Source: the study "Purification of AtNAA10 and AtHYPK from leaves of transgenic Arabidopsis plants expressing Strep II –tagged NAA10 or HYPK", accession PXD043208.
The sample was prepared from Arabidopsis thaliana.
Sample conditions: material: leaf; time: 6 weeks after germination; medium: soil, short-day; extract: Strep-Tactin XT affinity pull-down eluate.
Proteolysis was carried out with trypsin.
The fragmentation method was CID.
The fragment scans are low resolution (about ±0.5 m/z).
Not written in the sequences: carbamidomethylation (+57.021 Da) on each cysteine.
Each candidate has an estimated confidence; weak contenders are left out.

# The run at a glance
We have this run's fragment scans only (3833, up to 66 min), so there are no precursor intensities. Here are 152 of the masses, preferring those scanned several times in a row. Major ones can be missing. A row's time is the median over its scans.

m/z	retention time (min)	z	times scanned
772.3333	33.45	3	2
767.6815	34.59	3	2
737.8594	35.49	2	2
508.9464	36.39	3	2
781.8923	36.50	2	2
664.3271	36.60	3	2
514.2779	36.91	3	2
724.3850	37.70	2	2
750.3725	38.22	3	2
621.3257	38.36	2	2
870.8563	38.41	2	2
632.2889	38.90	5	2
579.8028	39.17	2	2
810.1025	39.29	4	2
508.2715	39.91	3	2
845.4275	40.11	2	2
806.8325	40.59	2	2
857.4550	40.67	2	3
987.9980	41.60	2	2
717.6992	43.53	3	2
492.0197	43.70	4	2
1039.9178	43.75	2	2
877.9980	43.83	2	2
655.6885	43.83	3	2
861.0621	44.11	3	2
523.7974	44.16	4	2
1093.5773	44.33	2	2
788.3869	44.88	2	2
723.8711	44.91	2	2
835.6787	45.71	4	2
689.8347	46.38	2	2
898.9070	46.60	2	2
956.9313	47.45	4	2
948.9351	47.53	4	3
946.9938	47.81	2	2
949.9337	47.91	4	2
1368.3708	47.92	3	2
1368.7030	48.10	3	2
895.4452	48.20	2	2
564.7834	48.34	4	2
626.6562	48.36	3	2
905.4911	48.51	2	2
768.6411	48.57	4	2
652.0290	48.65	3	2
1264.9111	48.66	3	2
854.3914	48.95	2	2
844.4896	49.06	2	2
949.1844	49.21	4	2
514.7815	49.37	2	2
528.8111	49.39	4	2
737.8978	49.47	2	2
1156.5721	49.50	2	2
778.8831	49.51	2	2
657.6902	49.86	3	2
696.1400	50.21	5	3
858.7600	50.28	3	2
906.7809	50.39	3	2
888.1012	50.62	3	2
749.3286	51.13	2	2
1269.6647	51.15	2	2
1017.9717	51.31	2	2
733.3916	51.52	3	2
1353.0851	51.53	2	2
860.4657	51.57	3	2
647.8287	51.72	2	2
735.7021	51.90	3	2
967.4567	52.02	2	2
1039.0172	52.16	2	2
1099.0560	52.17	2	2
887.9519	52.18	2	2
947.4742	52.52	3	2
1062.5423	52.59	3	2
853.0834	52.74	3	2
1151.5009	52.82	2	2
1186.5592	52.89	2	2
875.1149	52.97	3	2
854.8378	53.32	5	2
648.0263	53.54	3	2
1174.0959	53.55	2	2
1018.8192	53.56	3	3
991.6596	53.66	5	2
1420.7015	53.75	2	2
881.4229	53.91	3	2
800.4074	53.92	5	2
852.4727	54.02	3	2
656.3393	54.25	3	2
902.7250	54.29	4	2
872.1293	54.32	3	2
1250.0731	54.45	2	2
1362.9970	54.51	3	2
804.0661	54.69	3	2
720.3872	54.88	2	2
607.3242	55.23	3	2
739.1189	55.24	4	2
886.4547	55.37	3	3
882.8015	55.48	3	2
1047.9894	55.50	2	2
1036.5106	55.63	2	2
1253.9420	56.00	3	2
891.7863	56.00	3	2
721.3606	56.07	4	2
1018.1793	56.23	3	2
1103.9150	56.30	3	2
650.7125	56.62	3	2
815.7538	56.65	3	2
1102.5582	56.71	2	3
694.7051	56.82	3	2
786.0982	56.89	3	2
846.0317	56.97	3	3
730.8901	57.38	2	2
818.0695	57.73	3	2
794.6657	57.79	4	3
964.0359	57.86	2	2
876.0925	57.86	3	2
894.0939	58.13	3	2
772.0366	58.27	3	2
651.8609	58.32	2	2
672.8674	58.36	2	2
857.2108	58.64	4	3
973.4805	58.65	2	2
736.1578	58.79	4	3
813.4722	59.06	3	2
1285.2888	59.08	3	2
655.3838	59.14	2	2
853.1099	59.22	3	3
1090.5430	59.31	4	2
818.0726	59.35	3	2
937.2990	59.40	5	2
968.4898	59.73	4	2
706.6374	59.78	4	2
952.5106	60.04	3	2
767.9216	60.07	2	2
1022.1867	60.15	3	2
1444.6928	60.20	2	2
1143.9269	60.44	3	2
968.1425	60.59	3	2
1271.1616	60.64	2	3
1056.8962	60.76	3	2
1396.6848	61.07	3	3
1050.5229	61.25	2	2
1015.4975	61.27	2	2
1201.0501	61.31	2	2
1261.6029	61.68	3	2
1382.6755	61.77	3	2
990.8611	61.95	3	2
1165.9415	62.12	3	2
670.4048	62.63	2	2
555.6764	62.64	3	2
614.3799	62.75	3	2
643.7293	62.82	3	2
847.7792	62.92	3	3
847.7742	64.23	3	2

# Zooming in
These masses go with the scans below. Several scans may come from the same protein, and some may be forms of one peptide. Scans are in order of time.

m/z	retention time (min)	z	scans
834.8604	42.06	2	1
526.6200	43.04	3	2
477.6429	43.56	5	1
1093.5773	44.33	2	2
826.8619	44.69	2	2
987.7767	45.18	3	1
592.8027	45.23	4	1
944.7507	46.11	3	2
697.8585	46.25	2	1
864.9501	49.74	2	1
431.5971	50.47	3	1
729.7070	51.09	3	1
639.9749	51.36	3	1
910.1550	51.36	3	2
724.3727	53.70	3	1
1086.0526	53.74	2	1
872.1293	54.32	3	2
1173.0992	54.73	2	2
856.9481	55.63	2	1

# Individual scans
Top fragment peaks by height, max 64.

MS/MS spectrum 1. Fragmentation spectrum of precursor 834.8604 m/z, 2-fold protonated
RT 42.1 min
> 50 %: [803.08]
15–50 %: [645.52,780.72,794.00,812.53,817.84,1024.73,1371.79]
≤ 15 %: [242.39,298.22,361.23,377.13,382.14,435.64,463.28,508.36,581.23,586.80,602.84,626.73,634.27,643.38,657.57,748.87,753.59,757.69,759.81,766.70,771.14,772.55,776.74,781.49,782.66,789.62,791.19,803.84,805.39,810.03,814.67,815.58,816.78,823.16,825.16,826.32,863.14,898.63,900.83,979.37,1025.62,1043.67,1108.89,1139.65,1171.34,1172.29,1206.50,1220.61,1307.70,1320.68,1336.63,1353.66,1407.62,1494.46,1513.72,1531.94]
Peptide call: HCSLM[+15.9949]PDSVYNSSR (prob. 0.99)
Assignments: [(463.28, "y4"), (626.73, "y5 +Y"), (812.53, "y7 +SV"), (1024.73, "y9 +PD"), (1371.79, "y12 +SLM[+15.9949]"), (1531.94, "y13 +C"), (766.70, "y13^2"), (298.22, "b2 +HC"), (645.52, "b5 +SLM[+15.9949]"), (1043.67, "b9"), (1206.50, "b10 +Y"), (1320.68, "b11 +N"), (1407.62, "b12 +S"), (1353.66, "y12-18"), (1513.72, "y13-18"), (826.32, "prec-18^2")]

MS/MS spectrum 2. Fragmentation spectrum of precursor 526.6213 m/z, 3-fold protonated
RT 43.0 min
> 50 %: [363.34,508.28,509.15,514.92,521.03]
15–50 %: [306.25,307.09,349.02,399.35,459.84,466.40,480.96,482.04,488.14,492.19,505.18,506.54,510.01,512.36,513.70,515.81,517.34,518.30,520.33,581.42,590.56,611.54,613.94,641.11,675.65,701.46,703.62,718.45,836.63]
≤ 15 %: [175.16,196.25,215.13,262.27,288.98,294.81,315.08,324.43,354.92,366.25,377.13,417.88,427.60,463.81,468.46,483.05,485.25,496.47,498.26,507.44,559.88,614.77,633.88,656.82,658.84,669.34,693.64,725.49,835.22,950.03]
Peptide call: QLLKLGAENPDSHR (prob. 0.98)
Assignments: [(175.16, "y1 +R"), (399.35, "y3 +SH"), (306.25, "y5^2 +PD"), (590.56, "b11^2"), (633.88, "b12^2 +S"), (466.40, "b4-17"), (427.60, "y7^2 or b8^2"), (725.49, "y13^2 or y6"), (521.03, "prec-18^3")]

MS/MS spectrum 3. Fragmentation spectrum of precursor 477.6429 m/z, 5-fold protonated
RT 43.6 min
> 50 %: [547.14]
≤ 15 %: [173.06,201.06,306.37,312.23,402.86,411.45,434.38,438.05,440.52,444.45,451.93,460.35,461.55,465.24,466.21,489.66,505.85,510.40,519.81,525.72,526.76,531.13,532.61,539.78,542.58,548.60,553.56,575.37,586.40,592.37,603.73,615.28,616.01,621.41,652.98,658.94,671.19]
Peptide call: SLM[+15.9949]EANKEFLGRHEDSLVHR (prob. 0.98)
Assignments: [(411.45, "y3 +VHR"), (306.37, "y5^2 +SL"), (603.73, "y10^2")]

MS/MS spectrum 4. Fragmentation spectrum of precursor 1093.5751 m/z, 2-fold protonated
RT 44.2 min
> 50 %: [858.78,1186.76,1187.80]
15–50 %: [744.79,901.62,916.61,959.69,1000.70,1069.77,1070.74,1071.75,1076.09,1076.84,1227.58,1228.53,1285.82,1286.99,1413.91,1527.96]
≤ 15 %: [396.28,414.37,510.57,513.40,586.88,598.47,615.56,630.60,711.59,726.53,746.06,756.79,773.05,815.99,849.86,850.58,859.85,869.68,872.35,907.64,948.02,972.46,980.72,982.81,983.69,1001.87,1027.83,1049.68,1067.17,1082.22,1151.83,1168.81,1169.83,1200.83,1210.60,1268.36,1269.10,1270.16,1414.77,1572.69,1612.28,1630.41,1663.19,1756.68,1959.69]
Peptide call: IIEDSTNKVVQTNEALGQAR (prob. 0.90)
Assignments: [(615.56, "y6"), (959.69, "y9 +TNE"), (1186.76, "y11 +VQ"), (1285.82, "y12 +V"), (1413.91, "y13 +K"), (1527.96, "y14 +N"), (980.72, "y18^2"), (901.62, "b8"), (1000.70, "b9 +V"), (414.37, "y4-17"), (598.47, "y6-17"), (726.53, "y7-18"), (1168.81, "y11-18"), (982.81, "b9-18"), (983.69, "b9-17"), (858.78, "y16^2 or y8"), (1001.87, "b9 iso1"), (1187.80, "y11 iso1"), (1286.99, "y12 iso1"), (1414.77, "y13 iso1")]

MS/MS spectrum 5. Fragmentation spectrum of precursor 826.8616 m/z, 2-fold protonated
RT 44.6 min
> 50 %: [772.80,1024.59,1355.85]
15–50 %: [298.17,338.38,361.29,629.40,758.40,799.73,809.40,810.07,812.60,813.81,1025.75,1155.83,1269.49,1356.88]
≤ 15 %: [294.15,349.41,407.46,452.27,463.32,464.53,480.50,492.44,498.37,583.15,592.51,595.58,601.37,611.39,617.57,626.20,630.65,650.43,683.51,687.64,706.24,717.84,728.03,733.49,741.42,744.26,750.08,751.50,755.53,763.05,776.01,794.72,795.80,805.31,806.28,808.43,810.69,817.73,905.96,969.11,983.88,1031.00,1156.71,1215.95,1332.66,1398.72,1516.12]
Against scan 1, this peptide measures about 16.00 Da lighter. The peaks in common include that scan's b2, y4, y7 and y9. Moved by the same mass, divided by the ion's charge: scan 1's b5 to 629.40, y12 to 1355.85, y13^2 to 758.40.
Peptide call: HCSLMPDSVYNSSR (prob. 0.99)
Assignments: [(349.41, "y3 +SSR"), (463.32, "y4 +N"), (812.60, "y7 +SVY"), (1024.59, "y9 +PD"), (1155.83, "y10 +M"), (1355.85, "y12 +SL"), (758.40, "y13^2 +C"), (298.17, "b2 +HC"), (498.37, "b4 +SL"), (629.40, "b5 +M"), (794.72, "y7-18"), (480.50, "b4-18"), (611.39, "b5-18"), (601.37, "a5"), (1025.75, "y9 iso1"), (1156.71, "y10 iso1"), (1356.88, "y12 iso1")]

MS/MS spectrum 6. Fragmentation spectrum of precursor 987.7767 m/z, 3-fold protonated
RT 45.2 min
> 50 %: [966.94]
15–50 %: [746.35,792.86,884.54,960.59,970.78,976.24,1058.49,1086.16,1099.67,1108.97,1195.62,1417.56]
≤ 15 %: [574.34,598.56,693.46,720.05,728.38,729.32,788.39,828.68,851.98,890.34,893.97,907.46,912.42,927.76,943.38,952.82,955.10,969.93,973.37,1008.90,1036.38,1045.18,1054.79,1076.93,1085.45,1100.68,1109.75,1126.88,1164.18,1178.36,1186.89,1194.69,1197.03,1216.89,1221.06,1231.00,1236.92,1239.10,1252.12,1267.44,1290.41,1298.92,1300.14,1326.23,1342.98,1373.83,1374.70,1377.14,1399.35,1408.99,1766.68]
Peptide call: KSNEN[+0.9840]GDTPNHPM[+15.9949]GQTELSDGQLEAFK (prob. 0.80); or KSNENGDTPNHPM[+15.9949]GQ[+0.9840]TELSDGQLEAFK (prob. 0.05)
Localization is not certain.
Assignments, taking the likeliest candidate: [(907.46, "y8"), (1108.97, "y20^2"), (1194.69, "y22^2 +GD"), (1252.12, "y23^2 +N[+0.9840]"), (1373.83, "y25^2 +NE"), (1417.56, "y26^2 +S"), (574.34, "b5"), (746.35, "b7 +GD"), (1058.49, "b10 +TPN"), (1195.62, "b11 +H"), (598.56, "b11^2"), (1085.45, "b20^2"), (1178.36, "b22^2 +GQ"), (1099.67, "y20-18^2"), (728.38, "b7-18"), (1399.35, "b26-18^2"), (1076.93, "b20-18^2 or b20-17^2")]

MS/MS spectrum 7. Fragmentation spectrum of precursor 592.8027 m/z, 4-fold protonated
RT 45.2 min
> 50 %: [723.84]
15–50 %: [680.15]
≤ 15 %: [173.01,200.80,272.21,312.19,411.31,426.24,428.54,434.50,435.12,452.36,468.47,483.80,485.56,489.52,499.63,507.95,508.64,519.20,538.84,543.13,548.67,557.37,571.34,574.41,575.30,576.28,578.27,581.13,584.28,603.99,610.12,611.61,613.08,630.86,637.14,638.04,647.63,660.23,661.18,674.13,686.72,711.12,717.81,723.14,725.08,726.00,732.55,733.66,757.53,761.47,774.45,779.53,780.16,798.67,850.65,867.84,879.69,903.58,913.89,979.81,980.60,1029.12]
Peptide call: SLMEANKEFLGRHEDSLVHR (prob. 0.99)
Assignments: [(411.31, "y3 +VHR"), (611.61, "y5 +SL"), (660.23, "y11^2"), (637.14, "y16^3"), (723.84, "y18^3 +ME"), (774.45, "b7"), (903.58, "b8 +E"), (879.69, "b15^2"), (979.81, "b17^2 +SL"), (1029.12, "b18^2 +V"), (434.50, "y11-18^3"), (680.15, "b12-18^2 or y17^3"), (717.81, "y18-18^3 or y18-17^3")]

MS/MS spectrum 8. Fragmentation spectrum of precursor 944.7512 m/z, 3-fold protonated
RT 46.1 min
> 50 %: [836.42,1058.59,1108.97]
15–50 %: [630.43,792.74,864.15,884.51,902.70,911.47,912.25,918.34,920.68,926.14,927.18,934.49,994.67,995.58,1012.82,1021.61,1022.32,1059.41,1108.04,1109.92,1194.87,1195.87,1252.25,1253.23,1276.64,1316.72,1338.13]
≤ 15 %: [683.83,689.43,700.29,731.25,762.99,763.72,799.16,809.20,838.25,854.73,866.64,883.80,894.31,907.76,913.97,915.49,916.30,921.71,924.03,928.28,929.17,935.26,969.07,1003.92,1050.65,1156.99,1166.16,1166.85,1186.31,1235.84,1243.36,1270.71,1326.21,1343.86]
Peptide call: SNENGDTPNHPM[+15.9949]GQTELSDGQLEAFK (prob. 0.99)
Assignments: [(792.74, "y7"), (907.76, "y8 +D"), (994.67, "y9 +S"), (1108.04, "y10 +L"), (1338.13, "y12 +TE"), (1108.97, "y20^2"), (1194.87, "y22^2 +GD"), (799.16, "b15^2"), (1343.86, "b25^2"), (995.58, "y9 iso1")]

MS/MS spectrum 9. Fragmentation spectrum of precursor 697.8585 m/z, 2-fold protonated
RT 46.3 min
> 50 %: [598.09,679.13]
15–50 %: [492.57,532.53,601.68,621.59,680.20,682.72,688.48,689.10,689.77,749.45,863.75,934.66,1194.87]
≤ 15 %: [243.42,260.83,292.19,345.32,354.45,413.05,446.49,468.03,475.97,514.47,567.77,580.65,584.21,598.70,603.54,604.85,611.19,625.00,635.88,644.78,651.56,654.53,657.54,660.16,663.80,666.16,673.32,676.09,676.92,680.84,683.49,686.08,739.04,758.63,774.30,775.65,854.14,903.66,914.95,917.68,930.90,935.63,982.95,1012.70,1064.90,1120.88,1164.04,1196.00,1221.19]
Peptide call: SLMEANKEFLGR (prob. 0.99)
Assignments: [(345.32, "y3 +LGR"), (492.57, "y4 +F"), (621.59, "y5 +E"), (863.75, "y7 +NK"), (934.66, "y8 +A"), (468.03, "y8^2"), (1194.87, "y10 +ME"), (598.09, "y10^2"), (654.53, "y11^2 +L"), (532.53, "b5"), (903.66, "b8 +NKE"), (603.54, "y5-18"), (917.68, "y8-17"), (514.47, "b5-18"), (688.48, "prec-18^2"), (935.63, "y8 iso1"), (1196.00, "y10 iso1")]

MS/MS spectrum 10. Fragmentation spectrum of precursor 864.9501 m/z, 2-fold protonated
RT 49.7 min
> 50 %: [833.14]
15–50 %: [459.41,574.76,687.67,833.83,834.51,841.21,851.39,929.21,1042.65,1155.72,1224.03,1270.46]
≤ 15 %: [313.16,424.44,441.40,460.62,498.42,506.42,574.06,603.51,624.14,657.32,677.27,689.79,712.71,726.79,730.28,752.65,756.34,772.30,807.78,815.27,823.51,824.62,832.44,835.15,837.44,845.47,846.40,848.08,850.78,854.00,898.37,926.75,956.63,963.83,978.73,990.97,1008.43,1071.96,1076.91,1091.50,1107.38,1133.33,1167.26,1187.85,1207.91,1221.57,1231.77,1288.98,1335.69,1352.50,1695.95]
Peptide call: AAYAEM[+15.9949]LYILDPSKK (prob. 0.99)
Assignments: [(459.41, "y4"), (574.76, "y5 +D"), (687.67, "y6 +L"), (963.83, "y8 +YI"), (1076.91, "y9 +L"), (1224.03, "y10 +M[+15.9949]"), (677.27, "y11^2 +E"), (712.71, "y12^2 +A"), (506.42, "b5"), (1042.65, "b9"), (1155.72, "b10 +L"), (441.40, "y4-18"), (1335.69, "y11-17")]

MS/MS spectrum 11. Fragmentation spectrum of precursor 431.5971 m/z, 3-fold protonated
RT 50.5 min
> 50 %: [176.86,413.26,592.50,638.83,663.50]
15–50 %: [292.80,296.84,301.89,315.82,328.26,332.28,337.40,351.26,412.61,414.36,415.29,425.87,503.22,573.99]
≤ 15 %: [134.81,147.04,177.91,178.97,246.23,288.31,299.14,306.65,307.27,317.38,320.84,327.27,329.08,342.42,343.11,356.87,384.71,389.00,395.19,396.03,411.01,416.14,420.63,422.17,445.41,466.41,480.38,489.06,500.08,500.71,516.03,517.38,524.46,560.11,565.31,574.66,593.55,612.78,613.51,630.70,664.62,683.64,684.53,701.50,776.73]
Peptide call: QKFLLAFQAVK (prob. 0.99)
Assignments: [(246.23, "y2 +VK"), (317.38, "y3 +A"), (592.50, "y5 +FQ"), (296.84, "y5^2"), (663.50, "y6 +A"), (332.28, "y6^2"), (776.73, "y7 +L"), (389.00, "y7^2"), (517.38, "b4"), (630.70, "b5 +L"), (315.82, "b5^2"), (701.50, "b6 +A"), (351.26, "b6^2"), (489.06, "b8^2 +FQ"), (524.46, "b9^2 +A"), (573.99, "b10^2 +V"), (683.64, "b6-18"), (684.53, "b6-17"), (342.42, "b6-18^2"), (445.41, "y4 or y8^2"), (425.87, "prec-18^3"), (593.55, "y5 iso1"), (664.62, "y6 iso1")]

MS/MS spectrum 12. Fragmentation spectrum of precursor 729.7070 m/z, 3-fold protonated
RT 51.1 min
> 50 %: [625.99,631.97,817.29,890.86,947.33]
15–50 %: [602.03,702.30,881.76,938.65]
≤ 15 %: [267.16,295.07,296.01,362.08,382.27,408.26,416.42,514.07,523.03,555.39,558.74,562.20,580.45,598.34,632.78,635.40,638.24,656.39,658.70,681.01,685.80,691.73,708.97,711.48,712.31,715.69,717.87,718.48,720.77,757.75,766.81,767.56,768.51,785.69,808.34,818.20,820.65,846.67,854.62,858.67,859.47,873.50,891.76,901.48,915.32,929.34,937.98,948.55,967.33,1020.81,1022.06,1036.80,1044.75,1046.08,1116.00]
Peptide call: FFLM[+15.9949]TESISAPTTEAEKLR (prob. 0.99)
Assignments: [(416.42, "y3 +KLR"), (846.67, "y7"), (1044.75, "y9 +PT"), (523.03, "y9^2"), (558.74, "y10^2 +A"), (602.03, "y11^2 +S"), (658.70, "y12^2 +I"), (702.30, "y13^2 +S"), (766.81, "y14^2 +E"), (817.29, "y15^2 +T"), (890.86, "y16^2 +M[+15.9949]"), (631.97, "y17^3 +L"), (295.07, "b2 +FF"), (408.26, "b3 +L"), (555.39, "b4 +M[+15.9949]"), (656.39, "b5 +T"), (881.76, "y16-18^2"), (267.16, "a2"), (947.33, "y17^2 or y8")]

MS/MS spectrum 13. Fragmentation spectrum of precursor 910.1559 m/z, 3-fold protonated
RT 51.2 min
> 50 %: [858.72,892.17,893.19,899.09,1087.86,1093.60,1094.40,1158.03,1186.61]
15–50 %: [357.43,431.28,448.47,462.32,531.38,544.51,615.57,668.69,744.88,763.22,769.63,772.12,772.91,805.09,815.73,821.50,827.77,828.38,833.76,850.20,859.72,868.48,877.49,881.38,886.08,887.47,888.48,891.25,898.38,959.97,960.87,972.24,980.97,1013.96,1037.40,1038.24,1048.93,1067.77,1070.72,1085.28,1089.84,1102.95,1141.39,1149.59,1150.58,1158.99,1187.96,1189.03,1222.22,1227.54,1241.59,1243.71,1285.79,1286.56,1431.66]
Compared with scan 4, the neutral mass is about 542.31 Da heavier. Shared peaks include scan 4's y6, y11, y12 and y18^2.
Peptide call: TEAIKIIEDSTNKVVQTNEALGQAR (prob. 0.99)
Assignments: [(431.28, "y4"), (544.51, "y5 +L"), (615.57, "y6 +A"), (1087.86, "y10"), (1186.61, "y11 +V"), (1285.79, "y12 +V"), (980.97, "y18^2"), (1037.40, "y19^2 +I"), (1158.03, "y21^2 +KI"), (833.76, "y23^3 +AI"), (769.63, "b7"), (772.12, "b14^2"), (821.50, "b15^2 +V"), (357.43, "y3-17"), (1070.72, "y10-17"), (763.22, "b14-18^2"), (858.72, "y8 or y16^2"), (1149.59, "b21^2 or y21-17^2")]

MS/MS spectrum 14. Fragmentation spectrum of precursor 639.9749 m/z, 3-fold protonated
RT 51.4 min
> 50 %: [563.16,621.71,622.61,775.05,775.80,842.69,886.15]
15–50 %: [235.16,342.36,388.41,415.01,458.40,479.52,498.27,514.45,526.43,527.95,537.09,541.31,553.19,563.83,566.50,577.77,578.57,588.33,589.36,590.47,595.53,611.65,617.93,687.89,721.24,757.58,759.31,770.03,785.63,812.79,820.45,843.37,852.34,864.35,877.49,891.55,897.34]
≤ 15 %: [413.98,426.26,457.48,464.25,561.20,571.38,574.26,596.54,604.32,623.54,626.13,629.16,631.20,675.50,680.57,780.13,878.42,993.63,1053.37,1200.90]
Peptide call: FFLM[+15.9949]TESISAPTTEAEK (prob. 0.75)
Assignments: [(775.80, "y7"), (388.41, "y7^2"), (812.79, "y15^2"), (886.15, "y16^2 +F"), (785.63, "b6"), (537.09, "b9^2 +SIS"), (458.40, "y4-18 or y9-18^2"), (757.58, "y7-18 or a6")]

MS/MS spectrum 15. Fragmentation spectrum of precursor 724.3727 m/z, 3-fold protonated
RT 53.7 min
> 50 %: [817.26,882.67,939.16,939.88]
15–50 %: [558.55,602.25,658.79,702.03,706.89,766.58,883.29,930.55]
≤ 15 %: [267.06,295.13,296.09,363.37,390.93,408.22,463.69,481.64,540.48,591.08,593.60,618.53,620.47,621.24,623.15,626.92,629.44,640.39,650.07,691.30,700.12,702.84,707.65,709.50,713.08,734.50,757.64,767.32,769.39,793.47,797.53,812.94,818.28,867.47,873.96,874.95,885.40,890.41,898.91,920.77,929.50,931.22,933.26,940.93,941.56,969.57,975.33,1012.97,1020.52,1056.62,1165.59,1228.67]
Against scan 12, the neutral mass is about 16.00 Da lighter. Recurring here: scan 12's b2, b3, y10^2, y11^2, y12^2, y13^2, y14^2 and y15^2. Moved by the same mass, divided by the ion's charge: scan 12's b5 to 640.39, y16^2 to 882.67.
Peptide call: FFLMTESISAPTTEAEKLR (prob. 0.99)
Assignments: [(558.55, "y10^2"), (602.25, "y11^2 +S"), (658.79, "y12^2 +I"), (702.03, "y13^2 +S"), (766.58, "y14^2 +E"), (817.26, "y15^2 +T"), (882.67, "y16^2 +M"), (939.16, "y17^2 +L"), (295.13, "b2 +FF"), (408.22, "b3 +L"), (640.39, "b5 +MT"), (769.39, "b6 +E"), (969.57, "b8 +SI"), (1056.62, "b9 +S"), (929.50, "y8-18"), (620.47, "y17-18^3"), (267.06, "a2")]

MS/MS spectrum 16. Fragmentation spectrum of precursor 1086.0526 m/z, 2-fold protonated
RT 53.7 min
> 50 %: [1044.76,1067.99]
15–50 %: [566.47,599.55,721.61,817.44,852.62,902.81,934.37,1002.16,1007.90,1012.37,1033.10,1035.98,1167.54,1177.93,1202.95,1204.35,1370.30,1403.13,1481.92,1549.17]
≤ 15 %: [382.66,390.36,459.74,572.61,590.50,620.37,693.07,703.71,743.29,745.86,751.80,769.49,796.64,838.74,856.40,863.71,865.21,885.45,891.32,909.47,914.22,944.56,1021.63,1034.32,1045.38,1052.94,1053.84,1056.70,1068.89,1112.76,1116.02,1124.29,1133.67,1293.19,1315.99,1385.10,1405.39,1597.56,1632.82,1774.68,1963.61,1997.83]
Peptide call: FFLMTESISAPTTEAEKLR (prob. 0.90)
Assignments: [(745.86, "y6"), (1044.76, "y9 +PTT"), (1116.02, "y10 +A"), (1202.95, "y11 +S"), (1315.99, "y12 +I"), (1403.13, "y13 +S"), (1632.82, "y15 +TE"), (769.49, "b6"), (856.40, "b7 +S"), (1056.70, "b9 +IS"), (599.55, "y5-17"), (1385.10, "y13-18"), (693.07, "y13-18^2"), (390.36, "b3-18"), (751.80, "b6-18"), (838.74, "b7-18")]

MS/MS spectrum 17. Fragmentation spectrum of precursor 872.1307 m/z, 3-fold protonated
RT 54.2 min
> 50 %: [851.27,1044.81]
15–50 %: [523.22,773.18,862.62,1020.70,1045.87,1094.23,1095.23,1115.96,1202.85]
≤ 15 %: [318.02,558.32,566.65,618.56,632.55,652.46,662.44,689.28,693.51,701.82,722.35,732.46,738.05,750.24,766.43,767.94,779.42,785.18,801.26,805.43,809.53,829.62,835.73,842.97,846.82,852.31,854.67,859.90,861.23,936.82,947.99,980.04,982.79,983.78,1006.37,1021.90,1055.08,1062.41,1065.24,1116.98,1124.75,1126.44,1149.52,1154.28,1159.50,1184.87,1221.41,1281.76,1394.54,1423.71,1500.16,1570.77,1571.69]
Relative to scan 12, the neutral mass is about 427.27 Da heavier. Shared peaks include scan 12's y7, y9 and y9^2. Shifted by that mass: that scan's b3 to 835.73 (b7 here), b4 to 982.79 (b8 here).
Peptide call: SLVKFFLM[+15.9949]TESISAPTTEAEKLR (prob. 0.99)
Assignments: [(846.82, "y7"), (1044.81, "y9 +PT"), (523.22, "y9^2"), (1115.96, "y10 +A"), (1202.85, "y11 +S"), (1020.70, "y18^2"), (1094.23, "y19^2 +F"), (835.73, "b7"), (982.79, "b8 +M[+15.9949]"), (829.62, "y7-17"), (1149.52, "y20-18^2"), (1045.87, "y9 iso1"), (1116.98, "y10 iso1")]

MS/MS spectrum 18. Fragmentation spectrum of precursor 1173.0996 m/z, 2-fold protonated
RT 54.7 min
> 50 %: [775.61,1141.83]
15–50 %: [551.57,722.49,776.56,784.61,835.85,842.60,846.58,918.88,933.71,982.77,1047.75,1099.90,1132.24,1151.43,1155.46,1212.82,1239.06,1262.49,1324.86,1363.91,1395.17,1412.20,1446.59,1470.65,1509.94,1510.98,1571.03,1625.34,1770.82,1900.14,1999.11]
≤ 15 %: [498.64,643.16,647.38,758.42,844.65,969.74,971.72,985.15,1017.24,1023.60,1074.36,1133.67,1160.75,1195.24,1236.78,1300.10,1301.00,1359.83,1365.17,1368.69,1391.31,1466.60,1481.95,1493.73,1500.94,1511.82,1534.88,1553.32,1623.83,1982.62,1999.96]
Against scan 17, the neutral mass is about 269.19 Da lighter. Recurring here: scan 17's b7 and b8. Moved by the same mass: scan 17's y9 to 775.61 (y7 here), y10 to 846.58 (y8 here), y11 to 933.71 (y9 here).
Peptide call: SLVKFFLM[+15.9949]TESISAPTTEAEK (prob. 0.99)
Assignments: [(775.61, "y7"), (846.58, "y8 +A"), (933.71, "y9 +S"), (1133.67, "y11 +SI"), (1363.91, "y13 +TE"), (1510.98, "y14 +M[+15.9949]"), (722.49, "b6"), (835.85, "b7 +L"), (982.77, "b8 +M[+15.9949]"), (1212.82, "b10 +TE"), (1571.03, "b14"), (1999.11, "b18"), (1900.14, "y17-18"), (1481.95, "b13-18"), (776.56, "y7 iso1"), (1511.82, "y14 iso1"), (1999.96, "b18 iso1")]

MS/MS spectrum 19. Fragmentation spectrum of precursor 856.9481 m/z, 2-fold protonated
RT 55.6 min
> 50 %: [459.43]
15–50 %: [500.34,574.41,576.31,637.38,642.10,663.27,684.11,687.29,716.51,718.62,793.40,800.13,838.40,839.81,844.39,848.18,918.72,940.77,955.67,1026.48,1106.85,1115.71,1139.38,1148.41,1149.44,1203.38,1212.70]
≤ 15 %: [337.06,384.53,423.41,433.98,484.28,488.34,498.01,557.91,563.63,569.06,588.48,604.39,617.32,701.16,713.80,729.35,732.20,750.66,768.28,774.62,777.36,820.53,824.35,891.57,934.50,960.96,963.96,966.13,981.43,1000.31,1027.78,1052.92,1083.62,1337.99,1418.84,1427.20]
Compared with scan 10, this peptide measures about 16.00 Da lighter. Shared peaks include that scan's y4, y5 and y6. Shifted by that mass: scan 10's b9 to 1026.48, b10 to 1139.38.
Peptide call: AAYAEMLYILDPSKK (prob. 0.99)
Assignments: [(459.43, "y4"), (574.41, "y5 +D"), (687.29, "y6 +L"), (800.13, "y7 +I"), (604.39, "y10^2 +MLY"), (637.38, "b6"), (1026.48, "b9 +LYI"), (1139.38, "b10 +L"), (488.34, "b5-18"), (732.20, "b7-18"), (848.18, "prec-18^2")]

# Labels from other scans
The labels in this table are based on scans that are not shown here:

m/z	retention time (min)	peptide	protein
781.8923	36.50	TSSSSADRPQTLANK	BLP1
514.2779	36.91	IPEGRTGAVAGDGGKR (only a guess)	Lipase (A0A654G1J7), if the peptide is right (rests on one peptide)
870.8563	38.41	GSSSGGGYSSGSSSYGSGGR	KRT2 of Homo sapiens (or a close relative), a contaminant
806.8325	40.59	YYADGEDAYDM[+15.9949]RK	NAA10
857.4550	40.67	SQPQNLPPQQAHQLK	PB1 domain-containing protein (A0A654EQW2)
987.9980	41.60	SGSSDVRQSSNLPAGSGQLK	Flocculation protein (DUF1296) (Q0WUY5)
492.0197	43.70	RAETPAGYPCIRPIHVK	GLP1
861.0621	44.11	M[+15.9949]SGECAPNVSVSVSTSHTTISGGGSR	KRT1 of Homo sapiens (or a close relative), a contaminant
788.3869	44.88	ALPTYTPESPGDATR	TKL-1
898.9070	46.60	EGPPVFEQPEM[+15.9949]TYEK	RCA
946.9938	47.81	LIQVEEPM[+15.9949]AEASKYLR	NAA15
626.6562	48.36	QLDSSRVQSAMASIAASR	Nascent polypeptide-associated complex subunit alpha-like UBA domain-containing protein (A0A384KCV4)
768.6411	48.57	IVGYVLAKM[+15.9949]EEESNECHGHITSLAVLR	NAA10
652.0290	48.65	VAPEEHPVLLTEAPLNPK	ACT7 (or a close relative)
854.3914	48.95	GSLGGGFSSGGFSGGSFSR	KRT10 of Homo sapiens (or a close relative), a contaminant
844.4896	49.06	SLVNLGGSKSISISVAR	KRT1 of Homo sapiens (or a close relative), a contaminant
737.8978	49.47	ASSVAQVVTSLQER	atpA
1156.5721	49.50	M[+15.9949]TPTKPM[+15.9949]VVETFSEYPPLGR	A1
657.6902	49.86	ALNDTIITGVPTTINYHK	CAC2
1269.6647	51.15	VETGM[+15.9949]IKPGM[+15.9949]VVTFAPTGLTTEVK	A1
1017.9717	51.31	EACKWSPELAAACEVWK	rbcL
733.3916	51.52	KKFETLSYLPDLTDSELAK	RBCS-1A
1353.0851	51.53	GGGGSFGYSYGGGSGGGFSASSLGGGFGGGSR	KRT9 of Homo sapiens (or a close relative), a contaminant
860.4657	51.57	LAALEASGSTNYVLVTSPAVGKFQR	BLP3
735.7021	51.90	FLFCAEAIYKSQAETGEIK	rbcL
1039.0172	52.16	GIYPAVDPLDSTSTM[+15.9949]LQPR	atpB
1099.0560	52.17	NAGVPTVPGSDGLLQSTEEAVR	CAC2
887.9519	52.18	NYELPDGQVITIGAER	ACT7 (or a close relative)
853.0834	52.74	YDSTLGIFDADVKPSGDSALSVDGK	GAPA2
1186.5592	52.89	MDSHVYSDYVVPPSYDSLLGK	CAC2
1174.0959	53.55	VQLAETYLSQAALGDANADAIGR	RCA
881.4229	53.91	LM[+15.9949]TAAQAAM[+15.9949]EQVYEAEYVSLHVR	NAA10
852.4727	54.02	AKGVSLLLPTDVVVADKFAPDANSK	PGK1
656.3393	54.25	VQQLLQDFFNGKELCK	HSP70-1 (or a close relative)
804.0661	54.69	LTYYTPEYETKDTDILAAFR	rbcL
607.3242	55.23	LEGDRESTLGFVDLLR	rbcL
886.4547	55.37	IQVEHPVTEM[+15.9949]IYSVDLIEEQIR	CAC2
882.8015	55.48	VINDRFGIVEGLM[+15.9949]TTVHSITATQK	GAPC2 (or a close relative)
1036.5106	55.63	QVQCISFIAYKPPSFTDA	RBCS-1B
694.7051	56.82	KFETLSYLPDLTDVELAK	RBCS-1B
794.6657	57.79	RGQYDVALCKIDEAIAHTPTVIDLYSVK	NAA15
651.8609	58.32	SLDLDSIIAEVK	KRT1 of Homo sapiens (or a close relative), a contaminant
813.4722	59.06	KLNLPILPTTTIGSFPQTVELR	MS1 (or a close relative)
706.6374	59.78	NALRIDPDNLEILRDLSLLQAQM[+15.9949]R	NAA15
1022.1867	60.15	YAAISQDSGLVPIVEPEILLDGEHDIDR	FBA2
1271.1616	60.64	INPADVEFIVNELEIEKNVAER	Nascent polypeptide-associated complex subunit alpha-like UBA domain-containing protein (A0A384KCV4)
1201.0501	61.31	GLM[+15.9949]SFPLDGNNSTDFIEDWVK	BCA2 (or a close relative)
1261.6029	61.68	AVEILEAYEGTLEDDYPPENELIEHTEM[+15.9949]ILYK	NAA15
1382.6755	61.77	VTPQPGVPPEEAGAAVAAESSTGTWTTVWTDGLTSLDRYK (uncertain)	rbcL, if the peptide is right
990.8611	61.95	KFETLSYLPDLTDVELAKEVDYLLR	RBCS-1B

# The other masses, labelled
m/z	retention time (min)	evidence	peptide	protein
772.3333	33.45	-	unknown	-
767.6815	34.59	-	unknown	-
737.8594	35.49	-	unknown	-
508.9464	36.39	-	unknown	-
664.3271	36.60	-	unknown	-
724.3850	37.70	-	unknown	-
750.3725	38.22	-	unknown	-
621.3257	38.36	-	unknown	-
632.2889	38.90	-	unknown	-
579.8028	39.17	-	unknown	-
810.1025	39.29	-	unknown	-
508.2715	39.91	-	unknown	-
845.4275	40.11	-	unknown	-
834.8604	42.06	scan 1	HCSLM[+15.9949]PDSVYNSSR	NAA15
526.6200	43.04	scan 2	QLLKLGAENPDSHR	NAA15
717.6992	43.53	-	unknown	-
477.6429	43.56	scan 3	SLM[+15.9949]EANKEFLGRHEDSLVHR	NAA15
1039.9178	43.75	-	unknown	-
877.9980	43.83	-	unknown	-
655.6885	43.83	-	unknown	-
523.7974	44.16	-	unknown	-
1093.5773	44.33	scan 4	IIEDSTNKVVQTNEALGQAR	NAA15
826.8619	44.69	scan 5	HCSLMPDSVYNSSR	NAA15
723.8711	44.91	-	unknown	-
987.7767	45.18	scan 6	KSNEN[+0.9840]GDTPNHPM[+15.9949]GQTELSDGQLEAFK (site uncertain)	NAA15
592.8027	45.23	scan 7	SLMEANKEFLGRHEDSLVHR	NAA15
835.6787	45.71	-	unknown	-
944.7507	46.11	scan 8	SNENGDTPNHPM[+15.9949]GQTELSDGQLEAFK	NAA15
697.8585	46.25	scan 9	SLMEANKEFLGR	NAA15
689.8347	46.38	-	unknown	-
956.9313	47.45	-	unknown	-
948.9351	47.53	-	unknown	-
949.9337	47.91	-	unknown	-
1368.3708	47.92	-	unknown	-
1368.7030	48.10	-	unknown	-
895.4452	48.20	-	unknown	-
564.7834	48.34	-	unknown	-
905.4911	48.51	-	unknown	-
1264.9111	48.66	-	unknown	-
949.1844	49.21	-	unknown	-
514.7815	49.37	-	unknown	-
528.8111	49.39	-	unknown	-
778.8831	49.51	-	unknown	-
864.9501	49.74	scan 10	AAYAEM[+15.9949]LYILDPSKK	NAA15
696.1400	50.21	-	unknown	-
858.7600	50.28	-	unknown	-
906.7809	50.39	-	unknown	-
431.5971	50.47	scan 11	QKFLLAFQAVK	NAA15
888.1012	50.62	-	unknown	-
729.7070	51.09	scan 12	FFLM[+15.9949]TESISAPTTEAEKLR	NAA15
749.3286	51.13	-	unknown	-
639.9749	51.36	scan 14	FFLM[+15.9949]TESISAPTTEAEK (uncertain)	NAA15, if the peptide is right
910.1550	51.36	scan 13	TEAIKIIEDSTNKVVQTNEALGQAR	NAA15
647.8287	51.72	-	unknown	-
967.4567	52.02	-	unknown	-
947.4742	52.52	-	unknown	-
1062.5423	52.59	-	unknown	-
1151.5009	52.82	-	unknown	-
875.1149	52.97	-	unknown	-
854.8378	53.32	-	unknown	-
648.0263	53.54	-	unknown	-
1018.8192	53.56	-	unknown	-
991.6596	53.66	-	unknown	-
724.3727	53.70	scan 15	FFLMTESISAPTTEAEKLR	NAA15
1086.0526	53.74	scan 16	FFLMTESISAPTTEAEKLR	NAA15
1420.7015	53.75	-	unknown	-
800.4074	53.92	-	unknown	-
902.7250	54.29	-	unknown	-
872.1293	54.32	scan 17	SLVKFFLM[+15.9949]TESISAPTTEAEKLR	NAA15
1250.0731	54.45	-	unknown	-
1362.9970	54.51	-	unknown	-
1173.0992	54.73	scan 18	SLVKFFLM[+15.9949]TESISAPTTEAEK	NAA15
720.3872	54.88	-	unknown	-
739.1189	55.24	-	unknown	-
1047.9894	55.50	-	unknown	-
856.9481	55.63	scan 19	AAYAEMLYILDPSKK	NAA15
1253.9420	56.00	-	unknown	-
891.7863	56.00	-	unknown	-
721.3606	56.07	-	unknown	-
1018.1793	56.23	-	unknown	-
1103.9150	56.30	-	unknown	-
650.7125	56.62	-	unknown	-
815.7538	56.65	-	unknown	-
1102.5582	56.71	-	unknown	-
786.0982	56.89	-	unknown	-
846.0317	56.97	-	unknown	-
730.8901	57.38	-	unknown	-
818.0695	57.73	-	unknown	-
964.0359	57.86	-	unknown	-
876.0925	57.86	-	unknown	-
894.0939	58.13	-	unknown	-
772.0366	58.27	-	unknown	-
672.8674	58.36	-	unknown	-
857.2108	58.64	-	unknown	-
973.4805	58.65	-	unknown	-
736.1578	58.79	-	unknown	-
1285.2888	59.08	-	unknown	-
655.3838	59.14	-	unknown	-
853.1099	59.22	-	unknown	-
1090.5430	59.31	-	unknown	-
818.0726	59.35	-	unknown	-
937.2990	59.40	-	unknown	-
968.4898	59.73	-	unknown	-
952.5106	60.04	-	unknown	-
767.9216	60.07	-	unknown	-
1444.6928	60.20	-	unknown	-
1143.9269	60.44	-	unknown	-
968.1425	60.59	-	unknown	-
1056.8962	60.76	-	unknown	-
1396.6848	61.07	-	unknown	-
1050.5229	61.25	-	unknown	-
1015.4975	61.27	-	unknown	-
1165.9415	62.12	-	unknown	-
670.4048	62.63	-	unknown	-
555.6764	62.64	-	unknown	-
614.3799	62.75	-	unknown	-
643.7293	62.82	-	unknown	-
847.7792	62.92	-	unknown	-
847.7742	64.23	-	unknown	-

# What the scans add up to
- Scans 1, 2, 3, 4, 5, 6, 7, 8, 9, 10, 11, 12, 13, 15, 16, 17, 18 and 19: 13 peptides of N-terminal acetyltransferase A complex auxiliary subunit NAA15 (NAA15, Q8VZM1). These scans cover residues 682-729, 747-806 and 851-891 of its 897 residues. Scan 14 may belong here too.